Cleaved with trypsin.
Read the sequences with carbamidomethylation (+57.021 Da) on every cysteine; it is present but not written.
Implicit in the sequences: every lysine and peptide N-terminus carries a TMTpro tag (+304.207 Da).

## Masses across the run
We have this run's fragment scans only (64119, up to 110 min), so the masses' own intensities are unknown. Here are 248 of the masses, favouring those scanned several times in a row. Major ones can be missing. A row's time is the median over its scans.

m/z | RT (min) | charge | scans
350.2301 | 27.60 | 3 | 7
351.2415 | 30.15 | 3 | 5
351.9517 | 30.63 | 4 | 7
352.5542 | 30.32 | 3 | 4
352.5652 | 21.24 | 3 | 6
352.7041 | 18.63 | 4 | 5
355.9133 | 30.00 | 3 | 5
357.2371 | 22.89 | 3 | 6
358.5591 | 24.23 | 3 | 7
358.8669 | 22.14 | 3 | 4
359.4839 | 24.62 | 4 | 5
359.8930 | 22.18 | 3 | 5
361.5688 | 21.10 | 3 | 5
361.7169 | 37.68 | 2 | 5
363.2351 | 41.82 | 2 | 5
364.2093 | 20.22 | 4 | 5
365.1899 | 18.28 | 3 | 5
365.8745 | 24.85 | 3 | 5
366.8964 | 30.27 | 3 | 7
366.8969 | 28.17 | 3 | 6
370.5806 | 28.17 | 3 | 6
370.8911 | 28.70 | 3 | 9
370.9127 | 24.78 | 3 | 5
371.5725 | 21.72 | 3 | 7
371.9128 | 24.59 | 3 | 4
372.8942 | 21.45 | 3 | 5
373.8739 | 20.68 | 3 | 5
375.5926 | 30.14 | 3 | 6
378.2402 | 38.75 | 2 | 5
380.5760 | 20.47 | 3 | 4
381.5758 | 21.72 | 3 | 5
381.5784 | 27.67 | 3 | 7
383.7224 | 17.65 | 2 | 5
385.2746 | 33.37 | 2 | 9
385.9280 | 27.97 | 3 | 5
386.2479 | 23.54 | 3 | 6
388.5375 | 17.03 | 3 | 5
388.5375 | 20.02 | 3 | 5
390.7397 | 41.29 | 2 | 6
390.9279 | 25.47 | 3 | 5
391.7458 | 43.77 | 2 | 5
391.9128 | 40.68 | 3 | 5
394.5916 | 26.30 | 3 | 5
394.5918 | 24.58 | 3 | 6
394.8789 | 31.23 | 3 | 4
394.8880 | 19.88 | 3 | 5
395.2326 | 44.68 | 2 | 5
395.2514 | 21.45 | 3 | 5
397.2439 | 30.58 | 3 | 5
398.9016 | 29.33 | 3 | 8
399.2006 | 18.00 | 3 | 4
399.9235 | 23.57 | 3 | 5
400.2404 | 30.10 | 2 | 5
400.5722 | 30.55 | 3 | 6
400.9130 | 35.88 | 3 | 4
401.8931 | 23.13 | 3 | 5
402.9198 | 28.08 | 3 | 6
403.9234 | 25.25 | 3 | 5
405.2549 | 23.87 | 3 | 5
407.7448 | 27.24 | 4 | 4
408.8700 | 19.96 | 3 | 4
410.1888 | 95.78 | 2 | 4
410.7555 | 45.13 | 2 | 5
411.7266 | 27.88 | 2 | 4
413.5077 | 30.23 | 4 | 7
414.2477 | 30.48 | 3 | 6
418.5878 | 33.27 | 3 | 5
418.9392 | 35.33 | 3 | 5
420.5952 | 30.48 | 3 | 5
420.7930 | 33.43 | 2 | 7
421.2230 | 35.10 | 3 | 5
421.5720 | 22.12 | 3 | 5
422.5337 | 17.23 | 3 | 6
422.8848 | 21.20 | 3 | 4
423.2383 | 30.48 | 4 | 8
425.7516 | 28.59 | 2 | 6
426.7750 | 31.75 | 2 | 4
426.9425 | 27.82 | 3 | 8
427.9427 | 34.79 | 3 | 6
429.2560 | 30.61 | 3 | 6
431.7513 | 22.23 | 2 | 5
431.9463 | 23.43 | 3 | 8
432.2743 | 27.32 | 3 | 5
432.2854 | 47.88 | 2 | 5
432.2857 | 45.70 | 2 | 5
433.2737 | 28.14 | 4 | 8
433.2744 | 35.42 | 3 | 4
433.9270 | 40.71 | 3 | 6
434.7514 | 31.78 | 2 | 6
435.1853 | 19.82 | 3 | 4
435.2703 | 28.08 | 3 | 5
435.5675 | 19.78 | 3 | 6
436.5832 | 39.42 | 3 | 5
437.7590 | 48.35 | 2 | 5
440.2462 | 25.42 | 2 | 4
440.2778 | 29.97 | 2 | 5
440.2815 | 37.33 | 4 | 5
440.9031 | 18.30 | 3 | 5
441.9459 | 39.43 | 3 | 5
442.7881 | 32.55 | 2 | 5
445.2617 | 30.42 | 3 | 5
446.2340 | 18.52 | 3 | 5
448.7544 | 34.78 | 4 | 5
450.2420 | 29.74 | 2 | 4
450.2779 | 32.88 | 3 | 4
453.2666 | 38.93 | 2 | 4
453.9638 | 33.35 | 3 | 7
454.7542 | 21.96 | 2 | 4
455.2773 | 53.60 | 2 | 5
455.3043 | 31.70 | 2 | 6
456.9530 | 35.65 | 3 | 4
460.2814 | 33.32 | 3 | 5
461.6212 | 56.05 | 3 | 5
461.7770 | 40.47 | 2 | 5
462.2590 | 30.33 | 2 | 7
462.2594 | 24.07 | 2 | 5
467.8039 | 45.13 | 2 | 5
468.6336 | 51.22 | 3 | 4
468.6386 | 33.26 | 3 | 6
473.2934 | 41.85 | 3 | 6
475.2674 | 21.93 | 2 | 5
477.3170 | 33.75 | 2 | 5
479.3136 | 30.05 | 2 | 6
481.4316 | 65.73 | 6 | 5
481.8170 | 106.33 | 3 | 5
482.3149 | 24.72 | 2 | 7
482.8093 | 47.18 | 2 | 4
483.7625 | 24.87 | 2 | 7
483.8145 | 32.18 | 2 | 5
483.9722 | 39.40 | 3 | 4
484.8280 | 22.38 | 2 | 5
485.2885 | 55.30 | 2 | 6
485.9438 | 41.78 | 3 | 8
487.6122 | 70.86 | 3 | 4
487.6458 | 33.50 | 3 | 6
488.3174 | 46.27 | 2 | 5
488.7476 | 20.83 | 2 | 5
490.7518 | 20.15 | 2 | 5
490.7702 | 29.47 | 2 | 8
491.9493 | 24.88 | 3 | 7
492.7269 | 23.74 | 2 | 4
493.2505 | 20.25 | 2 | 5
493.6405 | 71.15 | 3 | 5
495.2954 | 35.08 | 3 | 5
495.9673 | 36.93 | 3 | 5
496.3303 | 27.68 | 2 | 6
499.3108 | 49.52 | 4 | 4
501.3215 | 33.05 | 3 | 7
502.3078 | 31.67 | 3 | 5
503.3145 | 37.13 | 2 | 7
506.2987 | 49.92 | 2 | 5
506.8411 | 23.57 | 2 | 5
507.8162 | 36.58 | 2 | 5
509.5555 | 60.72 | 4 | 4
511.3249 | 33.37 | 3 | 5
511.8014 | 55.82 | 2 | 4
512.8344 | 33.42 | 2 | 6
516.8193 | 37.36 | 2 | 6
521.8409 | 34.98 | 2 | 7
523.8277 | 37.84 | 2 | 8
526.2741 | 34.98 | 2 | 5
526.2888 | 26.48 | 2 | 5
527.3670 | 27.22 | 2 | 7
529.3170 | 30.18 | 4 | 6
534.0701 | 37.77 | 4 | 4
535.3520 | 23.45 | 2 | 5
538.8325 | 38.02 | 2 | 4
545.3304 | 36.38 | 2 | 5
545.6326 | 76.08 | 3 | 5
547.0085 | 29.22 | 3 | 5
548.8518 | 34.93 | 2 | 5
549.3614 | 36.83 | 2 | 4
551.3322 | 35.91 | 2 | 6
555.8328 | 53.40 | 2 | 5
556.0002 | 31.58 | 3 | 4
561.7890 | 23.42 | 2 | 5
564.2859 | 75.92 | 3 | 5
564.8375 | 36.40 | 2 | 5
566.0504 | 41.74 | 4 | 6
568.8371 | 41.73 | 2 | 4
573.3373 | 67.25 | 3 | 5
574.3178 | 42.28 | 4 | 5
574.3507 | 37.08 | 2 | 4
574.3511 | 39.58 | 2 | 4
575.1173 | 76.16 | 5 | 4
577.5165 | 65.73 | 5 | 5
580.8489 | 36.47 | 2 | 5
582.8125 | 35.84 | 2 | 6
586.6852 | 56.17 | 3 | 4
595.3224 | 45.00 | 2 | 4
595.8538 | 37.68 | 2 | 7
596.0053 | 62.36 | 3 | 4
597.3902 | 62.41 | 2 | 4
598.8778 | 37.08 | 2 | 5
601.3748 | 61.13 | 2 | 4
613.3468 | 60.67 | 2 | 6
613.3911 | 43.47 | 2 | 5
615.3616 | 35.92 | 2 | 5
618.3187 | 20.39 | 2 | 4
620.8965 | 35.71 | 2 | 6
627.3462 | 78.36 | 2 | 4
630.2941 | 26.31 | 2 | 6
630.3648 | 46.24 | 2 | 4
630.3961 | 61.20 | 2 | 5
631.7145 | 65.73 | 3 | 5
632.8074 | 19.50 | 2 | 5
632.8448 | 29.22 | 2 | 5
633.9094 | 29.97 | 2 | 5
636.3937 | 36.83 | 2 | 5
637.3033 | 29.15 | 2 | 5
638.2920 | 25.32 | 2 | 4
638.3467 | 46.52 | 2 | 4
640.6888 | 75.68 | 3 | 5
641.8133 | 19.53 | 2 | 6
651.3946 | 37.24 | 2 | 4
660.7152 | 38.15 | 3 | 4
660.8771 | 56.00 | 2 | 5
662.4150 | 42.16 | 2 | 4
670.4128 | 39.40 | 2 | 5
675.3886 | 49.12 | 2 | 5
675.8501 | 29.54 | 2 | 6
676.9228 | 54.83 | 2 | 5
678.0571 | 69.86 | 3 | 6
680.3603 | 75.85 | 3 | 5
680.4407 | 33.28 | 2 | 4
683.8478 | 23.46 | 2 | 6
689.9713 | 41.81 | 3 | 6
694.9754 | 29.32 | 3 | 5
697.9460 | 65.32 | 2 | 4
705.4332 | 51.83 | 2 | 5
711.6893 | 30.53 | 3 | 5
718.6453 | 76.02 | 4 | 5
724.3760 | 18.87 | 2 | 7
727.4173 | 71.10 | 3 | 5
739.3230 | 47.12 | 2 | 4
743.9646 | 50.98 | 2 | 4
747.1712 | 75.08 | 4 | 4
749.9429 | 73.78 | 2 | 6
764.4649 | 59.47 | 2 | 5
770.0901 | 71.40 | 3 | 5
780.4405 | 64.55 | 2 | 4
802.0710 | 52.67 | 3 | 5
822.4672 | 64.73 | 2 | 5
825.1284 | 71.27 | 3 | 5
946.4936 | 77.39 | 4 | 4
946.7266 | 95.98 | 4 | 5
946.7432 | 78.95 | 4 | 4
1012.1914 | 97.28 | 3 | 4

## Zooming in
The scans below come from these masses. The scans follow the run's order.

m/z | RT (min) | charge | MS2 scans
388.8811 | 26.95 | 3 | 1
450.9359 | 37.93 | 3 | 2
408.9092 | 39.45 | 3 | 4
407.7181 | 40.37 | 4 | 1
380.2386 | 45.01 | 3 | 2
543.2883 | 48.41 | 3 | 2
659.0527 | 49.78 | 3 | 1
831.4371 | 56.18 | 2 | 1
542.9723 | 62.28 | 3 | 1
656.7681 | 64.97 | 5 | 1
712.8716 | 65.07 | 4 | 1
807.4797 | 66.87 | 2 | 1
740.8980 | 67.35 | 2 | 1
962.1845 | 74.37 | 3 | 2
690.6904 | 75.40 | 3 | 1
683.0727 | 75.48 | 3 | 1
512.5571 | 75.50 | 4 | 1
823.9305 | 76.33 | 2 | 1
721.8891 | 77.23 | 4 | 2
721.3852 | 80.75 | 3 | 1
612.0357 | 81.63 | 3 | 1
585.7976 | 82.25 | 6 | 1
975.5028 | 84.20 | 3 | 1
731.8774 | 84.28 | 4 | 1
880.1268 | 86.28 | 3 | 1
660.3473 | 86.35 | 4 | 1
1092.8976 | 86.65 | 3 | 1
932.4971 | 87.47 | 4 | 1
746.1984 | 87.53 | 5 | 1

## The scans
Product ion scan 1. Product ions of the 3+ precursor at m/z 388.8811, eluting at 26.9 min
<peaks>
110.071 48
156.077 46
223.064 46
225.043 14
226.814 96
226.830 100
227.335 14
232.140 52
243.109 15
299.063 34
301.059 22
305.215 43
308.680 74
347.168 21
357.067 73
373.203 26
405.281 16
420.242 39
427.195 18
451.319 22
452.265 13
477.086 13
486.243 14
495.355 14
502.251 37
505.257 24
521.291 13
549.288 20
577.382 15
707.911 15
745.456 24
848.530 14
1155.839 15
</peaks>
Rank 1: DELRDGR 0.60 or other 0.40
Fragment annotation:
232.140 y_2
347.168 y_3
308.680 y_5++
373.203 y_6++
420.242 b_1
549.288 b_2
486.243 y_4-NH3
521.291 a_2
305.215 cleaved tag

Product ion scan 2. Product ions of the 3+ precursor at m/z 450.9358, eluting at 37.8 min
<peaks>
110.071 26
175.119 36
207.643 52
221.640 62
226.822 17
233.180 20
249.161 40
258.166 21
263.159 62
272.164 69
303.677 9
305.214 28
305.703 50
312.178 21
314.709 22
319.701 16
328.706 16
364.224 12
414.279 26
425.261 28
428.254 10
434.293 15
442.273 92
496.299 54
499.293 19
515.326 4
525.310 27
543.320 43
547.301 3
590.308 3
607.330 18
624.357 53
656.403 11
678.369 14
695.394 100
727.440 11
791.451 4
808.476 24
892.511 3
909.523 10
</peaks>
Rank 1: HTLAQALHR 0.99
Fragment annotation:
175.119 y_1
312.178 y_2
425.261 y_3
496.299 y_4
624.357 y_5
695.394 y_6
808.476 y_7
909.523 y_8
442.273 b_1
221.640 b_1++
543.320 b_2
272.164 b_2++
656.403 b_3
328.706 b_3++
727.440 b_4
364.224 b_4++
428.254 b_5++
607.330 y_5-NH3
678.369 y_6-NH3
791.451 y_7-NH3
525.310 b_2-H2O
263.159 b_2-H2O++
319.701 b_3-H2O++
414.279 a_1
515.326 a_2
110.071 imm(H)
305.214 cleaved tag

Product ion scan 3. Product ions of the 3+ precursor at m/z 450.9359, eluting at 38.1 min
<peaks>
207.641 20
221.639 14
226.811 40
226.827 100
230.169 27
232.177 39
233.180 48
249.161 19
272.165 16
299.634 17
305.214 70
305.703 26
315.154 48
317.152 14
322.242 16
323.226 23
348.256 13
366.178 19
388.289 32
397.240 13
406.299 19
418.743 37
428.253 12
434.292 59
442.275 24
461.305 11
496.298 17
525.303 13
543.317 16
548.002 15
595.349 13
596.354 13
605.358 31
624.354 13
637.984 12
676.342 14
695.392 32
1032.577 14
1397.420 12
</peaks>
Same precursor as scan 2 and at about the same time. Shared peaks include that scan's b_1, b_1++, b_2, b_2++, b_5++, y_4, y_5 and y_6.
Rank 1: HTLAQALHR 0.99
Fragment annotation:
496.298 y_4
624.354 y_5
695.392 y_6
442.275 b_1
221.639 b_1++
543.317 b_2
272.165 b_2++
428.253 b_5++
525.303 b_2-H2O
305.214 cleaved tag

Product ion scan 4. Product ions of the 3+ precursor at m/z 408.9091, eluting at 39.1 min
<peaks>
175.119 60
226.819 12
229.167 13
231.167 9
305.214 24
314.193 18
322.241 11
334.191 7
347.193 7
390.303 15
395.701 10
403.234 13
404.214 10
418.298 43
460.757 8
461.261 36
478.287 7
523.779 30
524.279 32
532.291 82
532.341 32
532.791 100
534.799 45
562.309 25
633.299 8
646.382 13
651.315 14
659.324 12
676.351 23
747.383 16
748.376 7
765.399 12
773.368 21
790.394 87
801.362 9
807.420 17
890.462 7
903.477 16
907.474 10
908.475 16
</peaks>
Rank 1: INNTFRR 0.99
Fragment annotation:
175.119 y_1
478.287 y_3
347.193 y_5++
807.420 y_6
404.214 y_6++
418.298 b_1
532.341 b_2
646.382 b_3
314.193 y_2-NH3
461.261 y_3-NH3
562.309 y_4-NH3
676.351 y_5-NH3
790.394 y_6-NH3
395.701 y_6-NH3++
390.303 a_1
403.234 p-NH3+++
305.214 cleaved tag

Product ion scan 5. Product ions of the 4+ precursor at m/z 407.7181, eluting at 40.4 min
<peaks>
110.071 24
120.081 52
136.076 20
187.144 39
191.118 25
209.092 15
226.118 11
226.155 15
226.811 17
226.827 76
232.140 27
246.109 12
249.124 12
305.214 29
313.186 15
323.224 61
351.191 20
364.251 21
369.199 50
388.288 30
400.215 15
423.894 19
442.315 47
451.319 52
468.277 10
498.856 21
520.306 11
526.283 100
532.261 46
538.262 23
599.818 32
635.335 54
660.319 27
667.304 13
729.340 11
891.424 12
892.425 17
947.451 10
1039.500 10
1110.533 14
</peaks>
Rank 1: SGTIAFSGAYHGR 0.90
Fragment annotation:
232.140 y_2
369.199 y_3
532.261 y_4
660.319 y_6
351.191 y_3-H2O
729.340 y_7-H2O
947.451 y_9-H2O
364.251 a_1
110.071 imm(H)
120.081 imm(F)
136.076 imm(Y)
305.214 cleaved tag

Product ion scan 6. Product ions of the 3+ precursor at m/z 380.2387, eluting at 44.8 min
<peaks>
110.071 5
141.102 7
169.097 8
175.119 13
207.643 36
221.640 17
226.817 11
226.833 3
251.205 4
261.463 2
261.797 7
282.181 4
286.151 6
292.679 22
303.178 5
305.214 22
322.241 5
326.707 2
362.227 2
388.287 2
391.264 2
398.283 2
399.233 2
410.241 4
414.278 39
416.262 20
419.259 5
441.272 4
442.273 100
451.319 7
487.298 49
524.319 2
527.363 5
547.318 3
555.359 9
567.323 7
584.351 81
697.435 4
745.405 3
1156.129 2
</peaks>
Rank 1: HLPALQR 0.99
Fragment annotation:
175.119 y_1
303.178 y_2
416.262 y_3
487.298 y_4
584.351 y_5
292.679 y_5++
697.435 y_6
442.273 b_1
221.640 b_1++
555.359 b_2
326.707 b_3++
362.227 b_4++
286.151 y_2-NH3
399.233 y_3-NH3
567.323 y_5-NH3
414.278 a_1
527.363 a_2
141.102 int. PA-CO
169.097 int. PA
282.181 int. LPA
410.241 int. PALQ
110.071 imm(H)
305.214 cleaved tag

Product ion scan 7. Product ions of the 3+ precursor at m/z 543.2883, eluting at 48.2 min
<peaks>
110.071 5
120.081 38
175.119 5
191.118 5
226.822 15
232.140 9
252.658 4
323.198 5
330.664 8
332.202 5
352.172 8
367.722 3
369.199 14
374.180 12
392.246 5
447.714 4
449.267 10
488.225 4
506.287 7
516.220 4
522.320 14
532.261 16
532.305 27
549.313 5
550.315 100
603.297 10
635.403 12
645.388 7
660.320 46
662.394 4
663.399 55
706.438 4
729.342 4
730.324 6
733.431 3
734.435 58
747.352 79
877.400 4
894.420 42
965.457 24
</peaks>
The same neutral mass as scan 5, in a different charge state, but 8 min later. Recurring here: that scan's y_2, y_3, y_4 and y_6.
Rank 1: SGTIAFSGAYHGR 0.99
Fragment annotation:
175.119 y_1
232.140 y_2
369.199 y_3
532.261 y_4
603.297 y_5
660.320 y_6
330.664 y_6++
747.352 y_7
374.180 y_7++
894.420 y_8
447.714 y_8++
965.457 y_9
392.246 b_1
449.267 b_2
550.315 b_3
663.399 b_4
734.435 b_5
352.172 y_3-NH3
729.342 y_7-H2O
730.324 y_7-NH3
877.400 y_8-NH3
532.305 b_3-H2O
645.388 b_4-H2O
522.320 a_3
635.403 a_4
706.438 a_5
110.071 imm(H)
120.081 imm(F)

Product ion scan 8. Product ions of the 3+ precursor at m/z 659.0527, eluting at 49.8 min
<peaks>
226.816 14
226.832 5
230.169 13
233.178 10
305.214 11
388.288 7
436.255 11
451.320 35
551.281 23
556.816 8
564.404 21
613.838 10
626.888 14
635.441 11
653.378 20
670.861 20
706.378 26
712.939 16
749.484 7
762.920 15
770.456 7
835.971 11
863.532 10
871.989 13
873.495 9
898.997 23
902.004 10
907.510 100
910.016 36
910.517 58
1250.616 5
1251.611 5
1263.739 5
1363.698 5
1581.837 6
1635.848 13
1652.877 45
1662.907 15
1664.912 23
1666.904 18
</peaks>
Rank 1: MDKENNALK 0.99
Fragment annotation:
451.320 y_1
564.404 y_2
635.441 y_3
749.484 y_4
863.532 y_5
712.939 y_7++
770.456 y_8++
436.255 b_1
551.281 b_2
556.816 b_4++
613.838 b_5++
670.861 b_6++
706.378 b_7++
762.920 b_8++
653.378 p-NH3+++
305.214 cleaved tag

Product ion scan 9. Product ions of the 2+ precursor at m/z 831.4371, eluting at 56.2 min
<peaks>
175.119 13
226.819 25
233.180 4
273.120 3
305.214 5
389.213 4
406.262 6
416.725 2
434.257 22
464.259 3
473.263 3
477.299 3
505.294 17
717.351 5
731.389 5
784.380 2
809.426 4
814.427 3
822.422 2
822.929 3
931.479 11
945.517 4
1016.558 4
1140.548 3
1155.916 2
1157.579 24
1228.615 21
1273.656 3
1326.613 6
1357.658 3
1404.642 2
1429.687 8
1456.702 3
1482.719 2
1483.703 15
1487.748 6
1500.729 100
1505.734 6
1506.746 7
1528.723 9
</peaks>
Rank 1: EAPQ[Deamidated]TLAQEVDR 0.98
Fragment annotation:
175.119 y_1
389.213 y_3
717.351 y_6
931.479 y_8
1157.579 y_10
1228.615 y_11
434.257 b_1
505.294 b_2
731.389 b_4
945.517 b_6
1016.558 b_7
1273.656 b_9
1487.748 b_11
273.120 y_2-NH3
1140.548 y_10-NH3
814.427 b_5-H2O
406.262 a_1
477.299 a_2
822.929 p-NH3++
305.214 cleaved tag

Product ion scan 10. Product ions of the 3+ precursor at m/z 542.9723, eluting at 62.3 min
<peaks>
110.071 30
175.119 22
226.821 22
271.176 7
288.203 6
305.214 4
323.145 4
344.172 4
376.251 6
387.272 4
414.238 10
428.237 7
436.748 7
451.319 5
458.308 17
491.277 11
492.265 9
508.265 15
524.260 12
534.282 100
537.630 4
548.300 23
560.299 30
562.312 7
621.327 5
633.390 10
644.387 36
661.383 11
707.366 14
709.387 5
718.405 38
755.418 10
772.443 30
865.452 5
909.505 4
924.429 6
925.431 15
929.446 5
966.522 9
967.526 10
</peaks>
Rank 1: ADGIGHQWAVLR 0.99
Fragment annotation:
175.119 y_1
288.203 y_2
387.272 y_3
458.308 y_4
644.387 y_5
772.443 y_6
909.505 y_7
966.522 y_8
376.251 b_1
491.277 b_2
548.300 b_3
661.383 b_4
718.405 b_5
428.237 b_6++
492.265 b_7++
271.176 y_2-NH3
755.418 y_6-NH3
633.390 a_4
323.145 int. GHQ
110.071 imm(H)
305.214 cleaved tag
967.526 y_8 M+1

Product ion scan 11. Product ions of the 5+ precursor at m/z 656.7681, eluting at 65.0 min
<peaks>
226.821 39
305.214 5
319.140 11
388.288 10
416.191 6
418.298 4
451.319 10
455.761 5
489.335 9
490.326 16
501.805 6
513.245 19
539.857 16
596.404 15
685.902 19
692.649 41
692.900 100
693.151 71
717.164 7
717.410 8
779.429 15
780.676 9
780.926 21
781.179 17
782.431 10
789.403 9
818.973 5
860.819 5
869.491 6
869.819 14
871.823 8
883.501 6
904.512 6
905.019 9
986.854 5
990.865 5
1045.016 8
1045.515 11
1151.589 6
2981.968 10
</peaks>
Rank 1: LKEVLGSEGDEIRGNEKPPHY 0.90
Fragment annotation:
319.140 y_2
416.191 y_3
513.245 y_4
1045.016 y_16++
418.298 b_1
490.326 b_3++
539.857 b_4++
596.404 b_5++
818.973 b_10++
883.501 b_11++
305.214 cleaved tag
1045.515 y_16++ M+1

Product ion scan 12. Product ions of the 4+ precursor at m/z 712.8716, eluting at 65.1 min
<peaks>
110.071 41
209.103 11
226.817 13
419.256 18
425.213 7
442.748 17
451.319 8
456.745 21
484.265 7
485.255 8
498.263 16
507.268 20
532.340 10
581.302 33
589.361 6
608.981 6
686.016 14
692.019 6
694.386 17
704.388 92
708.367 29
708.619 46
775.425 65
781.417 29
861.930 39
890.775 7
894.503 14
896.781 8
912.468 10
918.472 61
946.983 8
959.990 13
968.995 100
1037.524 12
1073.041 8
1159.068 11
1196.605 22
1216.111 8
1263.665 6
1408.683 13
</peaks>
Rank 1: NIGDAHTIGTRPDNGMLSLGVSYR 0.99
Fragment annotation:
425.213 y_3
581.302 y_5
694.386 y_6
781.417 y_7
894.503 y_8
1196.605 y_11
1408.683 y_13
861.930 y_16++
918.472 y_17++
968.995 y_18++
1037.524 y_19++
692.019 y_19+++
1073.041 y_20++
1159.068 y_22++
419.256 b_1
532.340 b_2
589.361 b_3
704.388 b_4
775.425 b_5
456.745 b_6++
507.268 b_7++
912.468 b_15++
959.990 y_18-H2O++
498.263 b_7-H2O++
708.367 p-H2O++++
708.619 p-NH3++++
209.103 int. AH
110.071 imm(H)

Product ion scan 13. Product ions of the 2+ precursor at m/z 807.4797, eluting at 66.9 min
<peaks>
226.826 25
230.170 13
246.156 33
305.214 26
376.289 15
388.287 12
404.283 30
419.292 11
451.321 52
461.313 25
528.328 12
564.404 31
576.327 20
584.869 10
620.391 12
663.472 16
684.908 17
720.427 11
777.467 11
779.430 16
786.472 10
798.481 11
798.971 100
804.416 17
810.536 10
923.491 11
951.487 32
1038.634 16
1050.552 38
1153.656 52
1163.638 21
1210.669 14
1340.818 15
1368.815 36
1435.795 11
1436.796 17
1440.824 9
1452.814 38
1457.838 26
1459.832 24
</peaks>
Rank 1: VGDNNFVIK 0.99
Fragment annotation:
451.321 y_1
564.404 y_2
663.472 y_3
810.536 y_4
1038.634 y_6
1153.656 y_7
1210.669 y_8
404.283 b_1
576.327 b_3
804.416 b_5
951.487 b_6
1050.552 b_7
1163.638 b_8
376.289 a_1
923.491 a_6
798.481 p-H2O++
798.971 p-NH3++
305.214 cleaved tag

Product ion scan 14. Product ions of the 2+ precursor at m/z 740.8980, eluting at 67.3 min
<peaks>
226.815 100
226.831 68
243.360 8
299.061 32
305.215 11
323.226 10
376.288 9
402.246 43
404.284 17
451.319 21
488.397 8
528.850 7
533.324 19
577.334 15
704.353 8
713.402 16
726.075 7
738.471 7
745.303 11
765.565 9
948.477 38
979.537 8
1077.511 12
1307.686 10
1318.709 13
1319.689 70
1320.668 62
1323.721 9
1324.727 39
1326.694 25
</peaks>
Rank 1: VEPFAMVNNR 0.90
Fragment annotation:
704.353 y_6
948.477 y_8
1077.511 y_9
404.284 b_1
533.324 b_2
979.537 b_6
376.288 a_1
305.215 cleaved tag

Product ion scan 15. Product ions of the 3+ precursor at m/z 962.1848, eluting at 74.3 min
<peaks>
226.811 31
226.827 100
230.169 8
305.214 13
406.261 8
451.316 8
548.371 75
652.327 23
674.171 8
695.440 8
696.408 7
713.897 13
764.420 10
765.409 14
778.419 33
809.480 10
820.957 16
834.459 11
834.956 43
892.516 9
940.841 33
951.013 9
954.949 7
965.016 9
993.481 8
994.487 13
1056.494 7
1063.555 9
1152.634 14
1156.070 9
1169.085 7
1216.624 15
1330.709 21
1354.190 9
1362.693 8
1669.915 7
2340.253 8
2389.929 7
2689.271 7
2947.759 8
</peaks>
Rank 1: TMDIGGDKELPYM[Oxidation]NFPK 0.99
Fragment annotation:
451.316 y_1
548.371 y_2
695.440 y_3
809.480 y_4
1216.624 y_7
406.261 b_1
652.327 b_3
765.409 b_4
994.487 b_7
713.897 b_8++
778.419 b_9++
834.956 b_10++
965.016 b_12++
1169.085 b_15++
892.516 y_5-CH4SO
1152.634 y_7-CH4SO
305.214 cleaved tag

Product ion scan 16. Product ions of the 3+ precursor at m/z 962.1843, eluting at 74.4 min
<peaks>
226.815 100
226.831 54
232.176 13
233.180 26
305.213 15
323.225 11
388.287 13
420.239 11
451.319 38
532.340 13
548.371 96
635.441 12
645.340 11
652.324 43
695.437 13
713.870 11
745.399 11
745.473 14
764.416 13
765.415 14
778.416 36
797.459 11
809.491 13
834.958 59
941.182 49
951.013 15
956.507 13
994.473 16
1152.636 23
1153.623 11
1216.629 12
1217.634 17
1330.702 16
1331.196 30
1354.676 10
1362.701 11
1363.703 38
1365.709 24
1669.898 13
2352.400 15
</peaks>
The same precursor as scan 15 and at about the same time. Recurring here: that scan's b_7, b_9++, b_10++, y_1, y_2, y_3, y_4 and y_7.
Rank 1: TMDIGGDKELPYM[Oxidation]NFPK 0.99
Fragment annotation:
451.319 y_1
548.371 y_2
695.437 y_3
809.491 y_4
956.507 y_5
1216.629 y_7
652.324 b_3
765.415 b_4
994.473 b_7
778.416 b_9++
834.958 b_10++
1217.634 b_16++
1152.636 y_7-CH4SO
305.213 cleaved tag

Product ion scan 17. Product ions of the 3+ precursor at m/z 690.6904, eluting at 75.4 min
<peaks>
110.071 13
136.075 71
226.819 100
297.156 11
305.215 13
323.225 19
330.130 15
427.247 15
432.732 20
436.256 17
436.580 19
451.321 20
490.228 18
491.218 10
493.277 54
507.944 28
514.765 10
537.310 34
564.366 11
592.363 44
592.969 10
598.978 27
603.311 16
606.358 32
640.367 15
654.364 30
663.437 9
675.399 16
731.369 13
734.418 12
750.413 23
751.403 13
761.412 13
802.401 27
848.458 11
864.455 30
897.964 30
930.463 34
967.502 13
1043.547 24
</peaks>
Rank 1: M[Oxidation]GLQNYLQAQIREEG 0.99
Fragment annotation:
490.228 y_4
603.311 y_5
731.369 y_6
802.401 y_7
930.463 y_8
1043.547 y_9
750.413 b_4
864.455 b_5
136.075 imm(Y)
305.215 cleaved tag

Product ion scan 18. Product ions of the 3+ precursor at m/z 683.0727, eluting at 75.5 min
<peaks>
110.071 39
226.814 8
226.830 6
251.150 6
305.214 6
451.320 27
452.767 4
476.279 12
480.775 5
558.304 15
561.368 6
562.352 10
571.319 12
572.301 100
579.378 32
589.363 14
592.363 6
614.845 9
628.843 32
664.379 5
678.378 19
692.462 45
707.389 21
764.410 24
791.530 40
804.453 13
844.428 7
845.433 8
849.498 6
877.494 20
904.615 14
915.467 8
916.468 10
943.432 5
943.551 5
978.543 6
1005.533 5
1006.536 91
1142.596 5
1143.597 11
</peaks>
Rank 1: STVDGLEHLVIQK 0.99
Fragment annotation:
451.320 y_1
579.378 y_2
692.462 y_3
791.530 y_4
904.615 y_5
592.363 b_3
707.389 b_4
764.410 b_5
877.494 b_6
1006.536 b_7
1143.597 b_8
572.301 b_8++
628.843 b_9++
678.378 b_10++
561.368 y_2-H2O
562.352 y_2-NH3
849.498 a_6
978.543 a_7
251.150 int. HL
110.071 imm(H)
305.214 cleaved tag
Further peaks fit a co-eluting peptide: NGISQVGAVASWPIADR, 3+, precursor 682.37. Ions: b_2 476.279, y_5 571.319, b_3 589.363, b_5 804.453, y_7 844.428, y_8 915.467, y_11 1142.596

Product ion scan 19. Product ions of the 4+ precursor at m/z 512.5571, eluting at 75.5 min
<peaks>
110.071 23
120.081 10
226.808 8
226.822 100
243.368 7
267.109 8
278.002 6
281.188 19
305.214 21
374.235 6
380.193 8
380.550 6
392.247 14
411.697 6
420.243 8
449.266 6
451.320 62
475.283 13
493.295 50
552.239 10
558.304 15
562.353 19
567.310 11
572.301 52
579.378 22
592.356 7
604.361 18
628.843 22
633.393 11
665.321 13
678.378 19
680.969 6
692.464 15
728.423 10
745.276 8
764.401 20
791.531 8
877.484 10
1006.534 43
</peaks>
Same neutral mass as scan 18, at another charge and at about the same time. Shared peaks include that scan's b_7, b_8++, b_9++, b_10++, y_1, y_2, y_3 and y_4.
Rank 1: STVDGLEHLVIQK 0.99
Fragment annotation:
451.320 y_1
579.378 y_2
692.464 y_3
791.531 y_4
728.423 y_10++
392.247 b_1
493.295 b_2
592.356 b_3
764.401 b_5
877.484 b_6
1006.534 b_7
572.301 b_8++
628.843 b_9++
678.378 b_10++
562.353 y_2-NH3
633.393 y_8-H2O++
475.283 b_2-H2O
267.109 int. EH
380.193 int. LEH
110.071 imm(H)
305.214 cleaved tag

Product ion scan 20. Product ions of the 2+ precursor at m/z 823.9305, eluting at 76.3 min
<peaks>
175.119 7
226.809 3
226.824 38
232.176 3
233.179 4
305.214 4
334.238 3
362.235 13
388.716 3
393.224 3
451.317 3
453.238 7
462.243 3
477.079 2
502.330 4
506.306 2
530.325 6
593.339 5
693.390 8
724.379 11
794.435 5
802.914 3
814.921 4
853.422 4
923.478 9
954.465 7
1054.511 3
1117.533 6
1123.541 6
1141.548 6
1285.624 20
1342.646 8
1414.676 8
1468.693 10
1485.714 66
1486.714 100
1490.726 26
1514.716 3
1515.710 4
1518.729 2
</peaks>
Rank 1: GPAYTEMSLFAR 0.99
Fragment annotation:
175.119 y_1
393.224 y_3
506.306 y_4
593.339 y_5
724.379 y_6
853.422 y_7
954.465 y_8
1117.533 y_9
1285.624 y_11
362.235 b_1
530.325 b_3
693.390 b_4
794.435 b_5
923.478 b_6
1054.511 b_7
1141.548 b_8
1123.541 b_8-H2O
334.238 a_1
502.330 a_3
814.921 p-H2O++
305.214 cleaved tag

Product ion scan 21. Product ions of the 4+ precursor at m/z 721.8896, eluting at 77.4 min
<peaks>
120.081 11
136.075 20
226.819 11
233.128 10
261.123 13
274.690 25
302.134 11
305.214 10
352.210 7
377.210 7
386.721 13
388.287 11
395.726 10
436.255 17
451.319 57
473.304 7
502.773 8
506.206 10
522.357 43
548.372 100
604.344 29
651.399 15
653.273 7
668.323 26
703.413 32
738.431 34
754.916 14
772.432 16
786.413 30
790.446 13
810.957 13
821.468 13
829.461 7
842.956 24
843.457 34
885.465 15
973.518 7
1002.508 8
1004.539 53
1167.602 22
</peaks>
Rank 1: TM[Oxidation]DIGGDKELPYMNFPK 0.90
Fragment annotation:
451.319 y_1
548.372 y_2
274.690 y_2++
668.323 b_3
786.413 b_9++
842.956 b_10++
506.206 int. PYMN
653.273 int. PYMNF
120.081 imm(F)
136.075 imm(Y)
305.214 cleaved tag
843.457 b_10++ M+1

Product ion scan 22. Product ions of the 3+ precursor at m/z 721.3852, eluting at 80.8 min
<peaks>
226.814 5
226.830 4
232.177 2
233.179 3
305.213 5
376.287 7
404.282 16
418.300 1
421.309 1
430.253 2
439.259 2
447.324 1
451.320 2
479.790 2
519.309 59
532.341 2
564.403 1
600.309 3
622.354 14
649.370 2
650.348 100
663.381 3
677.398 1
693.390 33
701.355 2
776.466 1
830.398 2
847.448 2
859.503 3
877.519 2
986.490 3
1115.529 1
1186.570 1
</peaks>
Rank 1: LNMLTVAEGVETPEQAR 0.90
Fragment annotation:
600.309 y_5
701.355 y_6
830.398 y_7
986.490 y_9
1115.529 y_10
1186.570 y_11
418.300 b_1
532.341 b_2
663.381 b_3
776.466 b_4
877.519 b_5
859.503 b_5-H2O
305.213 cleaved tag

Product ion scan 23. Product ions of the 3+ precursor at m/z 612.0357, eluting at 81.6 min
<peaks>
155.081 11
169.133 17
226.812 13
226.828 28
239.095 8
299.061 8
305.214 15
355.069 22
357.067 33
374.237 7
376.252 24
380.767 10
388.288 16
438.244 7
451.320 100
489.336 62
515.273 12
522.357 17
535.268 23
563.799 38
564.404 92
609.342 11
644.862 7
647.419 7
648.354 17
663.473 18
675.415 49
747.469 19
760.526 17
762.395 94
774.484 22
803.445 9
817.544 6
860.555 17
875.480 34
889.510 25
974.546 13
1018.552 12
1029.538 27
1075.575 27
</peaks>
Rank 1: DDLNLVLAT[Dehydrated]AAK 0.85 or other 0.15
Fragment annotation:
451.320 y_1
522.357 y_2
747.469 y_5
374.237 y_5++
860.555 y_6
535.268 b_2
648.354 b_3
762.395 b_4
875.480 b_5
974.546 b_6
305.214 cleaved tag
Further peaks fit a co-eluting peptide: AIWVDQGPVLK, 3+, precursor 612.04. Ions: b_2 489.336, y_2 564.404, y_3 663.473, b_3 675.415, y_4 760.526, b_4 774.484, y_5 817.544, b_5 889.510

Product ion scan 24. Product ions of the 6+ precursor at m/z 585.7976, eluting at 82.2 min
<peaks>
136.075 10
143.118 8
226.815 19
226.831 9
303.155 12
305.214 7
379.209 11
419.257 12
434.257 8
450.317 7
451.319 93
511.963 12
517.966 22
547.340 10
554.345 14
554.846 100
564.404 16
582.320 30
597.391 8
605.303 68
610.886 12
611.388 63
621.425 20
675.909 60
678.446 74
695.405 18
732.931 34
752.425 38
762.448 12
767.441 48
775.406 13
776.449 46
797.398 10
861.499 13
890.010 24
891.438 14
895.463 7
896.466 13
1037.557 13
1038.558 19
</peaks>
Rank 1: unassigned
Some peaks fit a peptide that may have been co-isolated: NYLGIDGIPEFGR, 3+, precursor 585.65. Ions: y_3 379.209, b_2 582.320, y_5 605.303, b_3 695.405, b_4 752.425, y_7 775.406, b_7 1037.557

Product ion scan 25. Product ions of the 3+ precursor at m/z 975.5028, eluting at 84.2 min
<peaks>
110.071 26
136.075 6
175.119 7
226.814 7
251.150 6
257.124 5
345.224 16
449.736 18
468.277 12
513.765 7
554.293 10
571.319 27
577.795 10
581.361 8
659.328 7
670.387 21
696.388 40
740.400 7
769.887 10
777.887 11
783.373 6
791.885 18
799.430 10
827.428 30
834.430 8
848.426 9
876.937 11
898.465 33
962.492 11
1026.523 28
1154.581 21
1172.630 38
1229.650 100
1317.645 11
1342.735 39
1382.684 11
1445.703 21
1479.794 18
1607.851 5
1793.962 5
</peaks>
Rank 1: YLDMAQQYQHLGPLYEVPEGLR 0.99
Fragment annotation:
175.119 y_1
345.224 y_3
571.319 y_5
670.387 y_6
799.430 y_7
962.492 y_8
1172.630 y_10
1229.650 y_11
1342.735 y_12
1479.794 y_13
740.400 y_13++
1607.851 y_14
468.277 b_1
581.361 b_2
696.388 b_3
827.428 b_4
898.465 b_5
1026.523 b_6
1154.581 b_7
1317.645 b_8
1445.703 b_9
791.885 b_10++
848.426 b_11++
876.937 b_12++
554.293 y_5-NH3
783.373 b_10-NH3++
251.150 int. HL
257.124 int. QQ
110.071 imm(H)
136.075 imm(Y)

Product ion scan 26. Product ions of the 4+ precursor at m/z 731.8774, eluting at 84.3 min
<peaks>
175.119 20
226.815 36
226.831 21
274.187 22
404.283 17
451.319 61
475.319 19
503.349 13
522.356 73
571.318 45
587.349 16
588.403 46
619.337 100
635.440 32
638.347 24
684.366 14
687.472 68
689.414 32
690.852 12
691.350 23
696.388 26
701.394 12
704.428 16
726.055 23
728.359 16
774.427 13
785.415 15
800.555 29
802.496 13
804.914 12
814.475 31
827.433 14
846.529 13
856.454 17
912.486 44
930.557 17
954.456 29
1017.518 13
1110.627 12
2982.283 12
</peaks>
Same neutral mass as scan 25, at another charge and at about the same time. Recurring here: that scan's b_3, b_4, y_1 and y_5.
Rank 1: YLDMAQQYQHLGPLYEVPEGLR 0.60 or other 0.40
Fragment annotation:
175.119 y_1
571.318 y_5
696.388 b_3
827.433 b_4
Further peaks fit a co-eluting peptide: AVIVIM[Oxidation]GDDPKEDLAVLAK, 4+, precursor 732.18. Ions: y_1 451.319, b_2 475.319, y_2 522.356, b_3 588.403, y_3 635.440, b_4 687.472, b_5 800.555

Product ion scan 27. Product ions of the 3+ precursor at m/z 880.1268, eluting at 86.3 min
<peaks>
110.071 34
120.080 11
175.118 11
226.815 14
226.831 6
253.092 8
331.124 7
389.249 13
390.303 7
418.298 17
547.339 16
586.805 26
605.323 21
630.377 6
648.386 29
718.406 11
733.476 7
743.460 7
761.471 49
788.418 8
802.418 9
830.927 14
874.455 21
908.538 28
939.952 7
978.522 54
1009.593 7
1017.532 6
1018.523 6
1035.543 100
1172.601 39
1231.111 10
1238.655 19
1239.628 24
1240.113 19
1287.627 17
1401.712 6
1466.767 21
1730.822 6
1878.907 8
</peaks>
Rank 1: IETLFTNDLDHGPYISETLR 0.99
Fragment annotation:
175.118 y_1
389.249 y_3
605.323 y_5
718.406 y_6
978.522 y_8
1035.543 y_9
1172.601 y_10
586.805 y_10++
1287.627 y_11
1730.822 y_15
418.298 b_1
547.339 b_2
648.386 b_3
761.471 b_4
908.538 b_5
1009.593 b_6
1238.655 b_8
1466.767 b_10
802.418 b_11++
830.927 b_12++
1017.532 b_15++
1018.523 y_9-NH3
630.377 b_3-H2O
743.460 b_4-H2O
390.303 a_1
733.476 a_4
874.455 p-NH3+++
253.092 int. DH
331.124 int. TND
110.071 imm(H)
120.080 imm(F)

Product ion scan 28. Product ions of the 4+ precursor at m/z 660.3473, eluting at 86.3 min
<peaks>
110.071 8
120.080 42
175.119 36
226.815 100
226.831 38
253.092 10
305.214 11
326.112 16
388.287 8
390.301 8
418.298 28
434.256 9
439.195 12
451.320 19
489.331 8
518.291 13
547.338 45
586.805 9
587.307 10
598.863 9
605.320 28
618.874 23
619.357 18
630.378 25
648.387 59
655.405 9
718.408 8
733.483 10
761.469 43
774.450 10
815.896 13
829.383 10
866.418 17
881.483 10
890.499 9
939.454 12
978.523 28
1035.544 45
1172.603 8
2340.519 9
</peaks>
Same neutral mass as scan 27, in a different charge state and at about the same time. The peaks in common include scan 27's b_4, y_1, y_5, y_6, y_8, y_9, y_10 and y_10++.
Rank 1: IETLFTNDLDHGPYISETLR 0.99
Fragment annotation:
175.119 y_1
518.291 y_4
605.320 y_5
718.408 y_6
978.523 y_8
1035.544 y_9
1172.603 y_10
586.805 y_10++
939.454 y_16++
418.298 b_1
547.338 b_2
648.387 b_3
761.469 b_4
630.378 b_3-H2O
390.301 a_1
253.092 int. DH
110.071 imm(H)
120.080 imm(F)
305.214 cleaved tag
587.307 y_10++ M+1

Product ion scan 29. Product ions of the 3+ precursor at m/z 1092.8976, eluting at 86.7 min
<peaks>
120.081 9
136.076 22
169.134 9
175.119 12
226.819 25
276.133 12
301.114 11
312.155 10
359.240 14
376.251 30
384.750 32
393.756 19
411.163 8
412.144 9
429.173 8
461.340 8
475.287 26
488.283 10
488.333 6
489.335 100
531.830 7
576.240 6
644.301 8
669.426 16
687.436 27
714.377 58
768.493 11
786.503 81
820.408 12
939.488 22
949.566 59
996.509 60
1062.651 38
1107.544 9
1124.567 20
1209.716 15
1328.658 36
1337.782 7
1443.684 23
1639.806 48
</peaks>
Rank 1: AIPTVYLFQN[Deamidated]GQPVDGFQGPQPEEAIR 0.80 or AIPTVYLFQNGQ[Deamidated]PVDGFQGPQPEEAIR 0.10
These differ only in where the modification sits.
Fragment annotation under the best match:
175.119 y_1
359.240 y_3
488.283 y_4
714.377 y_6
939.488 y_8
996.509 y_9
1124.567 y_10
1328.658 y_12
1443.684 y_13
1639.806 y_15
820.408 y_15++
376.251 b_1
489.335 b_2
687.436 b_4
786.503 b_5
949.566 b_6
1062.651 b_7
1209.716 b_8
1337.782 b_9
1107.544 y_10-NH3
669.426 b_4-H2O
768.493 b_5-H2O
461.340 a_2
276.133 int. FQ
301.114 int. QN[Deamidated]G
312.155 int. PVD
429.173 int. QN[Deamidated]GQ
644.301 int. PVDGFQ
120.081 imm(F)
136.076 imm(Y)

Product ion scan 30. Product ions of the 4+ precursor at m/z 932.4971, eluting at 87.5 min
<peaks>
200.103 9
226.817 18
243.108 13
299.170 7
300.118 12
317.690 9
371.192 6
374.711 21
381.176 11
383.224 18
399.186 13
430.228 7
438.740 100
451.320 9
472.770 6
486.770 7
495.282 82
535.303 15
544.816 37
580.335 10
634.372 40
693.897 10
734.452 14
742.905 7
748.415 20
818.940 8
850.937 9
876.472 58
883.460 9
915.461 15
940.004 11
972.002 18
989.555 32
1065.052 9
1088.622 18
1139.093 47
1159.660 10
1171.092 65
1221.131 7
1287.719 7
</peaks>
Rank 1: ETVNQLVAQVPDSVIESETFAM[Oxidation]AGRPWK 0.99
Fragment annotation:
451.320 y_1
734.452 y_3
742.905 y_10++
850.937 y_12++
915.461 y_13++
972.002 y_14++
1065.052 y_16++
1171.092 y_18++
535.303 b_2
634.372 b_3
748.415 b_4
876.472 b_5
989.555 b_6
1088.622 b_7
1159.660 b_8
1287.719 b_9
818.940 y_12-CH4SO++
883.460 y_13-CH4SO++
940.004 y_14-CH4SO++
1139.093 y_18-CH4SO++
200.103 int. AQ
243.108 int. NQ
299.170 int. VAQ
300.118 int. PDS
399.186 int. VPDS

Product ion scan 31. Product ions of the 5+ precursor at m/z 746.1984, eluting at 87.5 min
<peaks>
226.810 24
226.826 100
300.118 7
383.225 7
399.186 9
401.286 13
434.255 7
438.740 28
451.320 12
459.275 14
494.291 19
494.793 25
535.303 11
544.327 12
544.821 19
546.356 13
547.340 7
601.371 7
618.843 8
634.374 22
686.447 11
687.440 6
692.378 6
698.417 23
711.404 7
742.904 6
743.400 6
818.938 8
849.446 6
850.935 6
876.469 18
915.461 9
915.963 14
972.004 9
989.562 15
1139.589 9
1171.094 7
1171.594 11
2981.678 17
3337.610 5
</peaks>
The same neutral mass as scan 30, at another charge and at about the same time. Shared peaks include scan 30's b_5, b_6, y_1, y_10++, y_12++, y_13++, y_14++ and y_18++.
Rank 1: ETVNQLVAQVPDSVIESETFAM[Oxidation]AGRPWK 0.90
Fragment annotation:
451.320 y_1
618.843 y_8++
692.378 y_9++
742.904 y_10++
850.935 y_12++
915.461 y_13++
972.004 y_14++
1171.094 y_18++
434.255 b_1
535.303 b_2
634.374 b_3
876.469 b_5
989.562 b_6
818.938 y_12-CH4SO++
300.118 int. PDS
399.186 int. VPDS
743.400 y_10++ M+1
915.963 y_13++ M+1
1171.594 y_18++ M+1

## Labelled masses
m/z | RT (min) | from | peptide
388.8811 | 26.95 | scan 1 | DELRDGR (uncertain)
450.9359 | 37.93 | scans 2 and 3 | HTLAQALHR
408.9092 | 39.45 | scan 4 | INNTFRR
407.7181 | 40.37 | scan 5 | SGTIAFSGAYHGR
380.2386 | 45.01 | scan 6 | HLPALQR
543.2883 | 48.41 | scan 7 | SGTIAFSGAYHGR
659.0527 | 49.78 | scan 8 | MDKENNALK
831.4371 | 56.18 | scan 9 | EAPQ[Deamidated]TLAQEVDR
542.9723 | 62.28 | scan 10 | ADGIGHQWAVLR
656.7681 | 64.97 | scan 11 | LKEVLGSEGDEIRGNEKPPHY
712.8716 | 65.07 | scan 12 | NIGDAHTIGTRPDNGMLSLGVSYR
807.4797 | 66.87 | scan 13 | VGDNNFVIK
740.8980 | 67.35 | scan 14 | VEPFAMVNNR
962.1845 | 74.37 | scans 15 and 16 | TMDIGGDKELPYM[Oxidation]NFPK
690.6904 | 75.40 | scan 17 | M[Oxidation]GLQNYLQAQIREEG
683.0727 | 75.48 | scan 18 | STVDGLEHLVIQK
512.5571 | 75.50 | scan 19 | STVDGLEHLVIQK
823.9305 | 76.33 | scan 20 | GPAYTEMSLFAR
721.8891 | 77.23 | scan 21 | TM[Oxidation]DIGGDKELPYMNFPK
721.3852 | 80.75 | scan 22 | LNMLTVAEGVETPEQAR
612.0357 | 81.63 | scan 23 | DDLNLVLAT[Dehydrated]AAK
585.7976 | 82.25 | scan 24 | not assigned
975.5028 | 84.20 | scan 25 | YLDMAQQYQHLGPLYEVPEGLR
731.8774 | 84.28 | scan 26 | YLDMAQQYQHLGPLYEVPEGLR (uncertain)
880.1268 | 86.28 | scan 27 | IETLFTNDLDHGPYISETLR
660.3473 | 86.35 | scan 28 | IETLFTNDLDHGPYISETLR
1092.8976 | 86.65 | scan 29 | AIPTVYLFQN[Deamidated]GQPVDGFQGPQPEEAIR (site uncertain)
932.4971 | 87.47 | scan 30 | ETVNQLVAQVPDSVIESETFAM[Oxidation]AGRPWK
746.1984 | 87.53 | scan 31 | ETVNQLVAQVPDSVIESETFAM[Oxidation]AGRPWK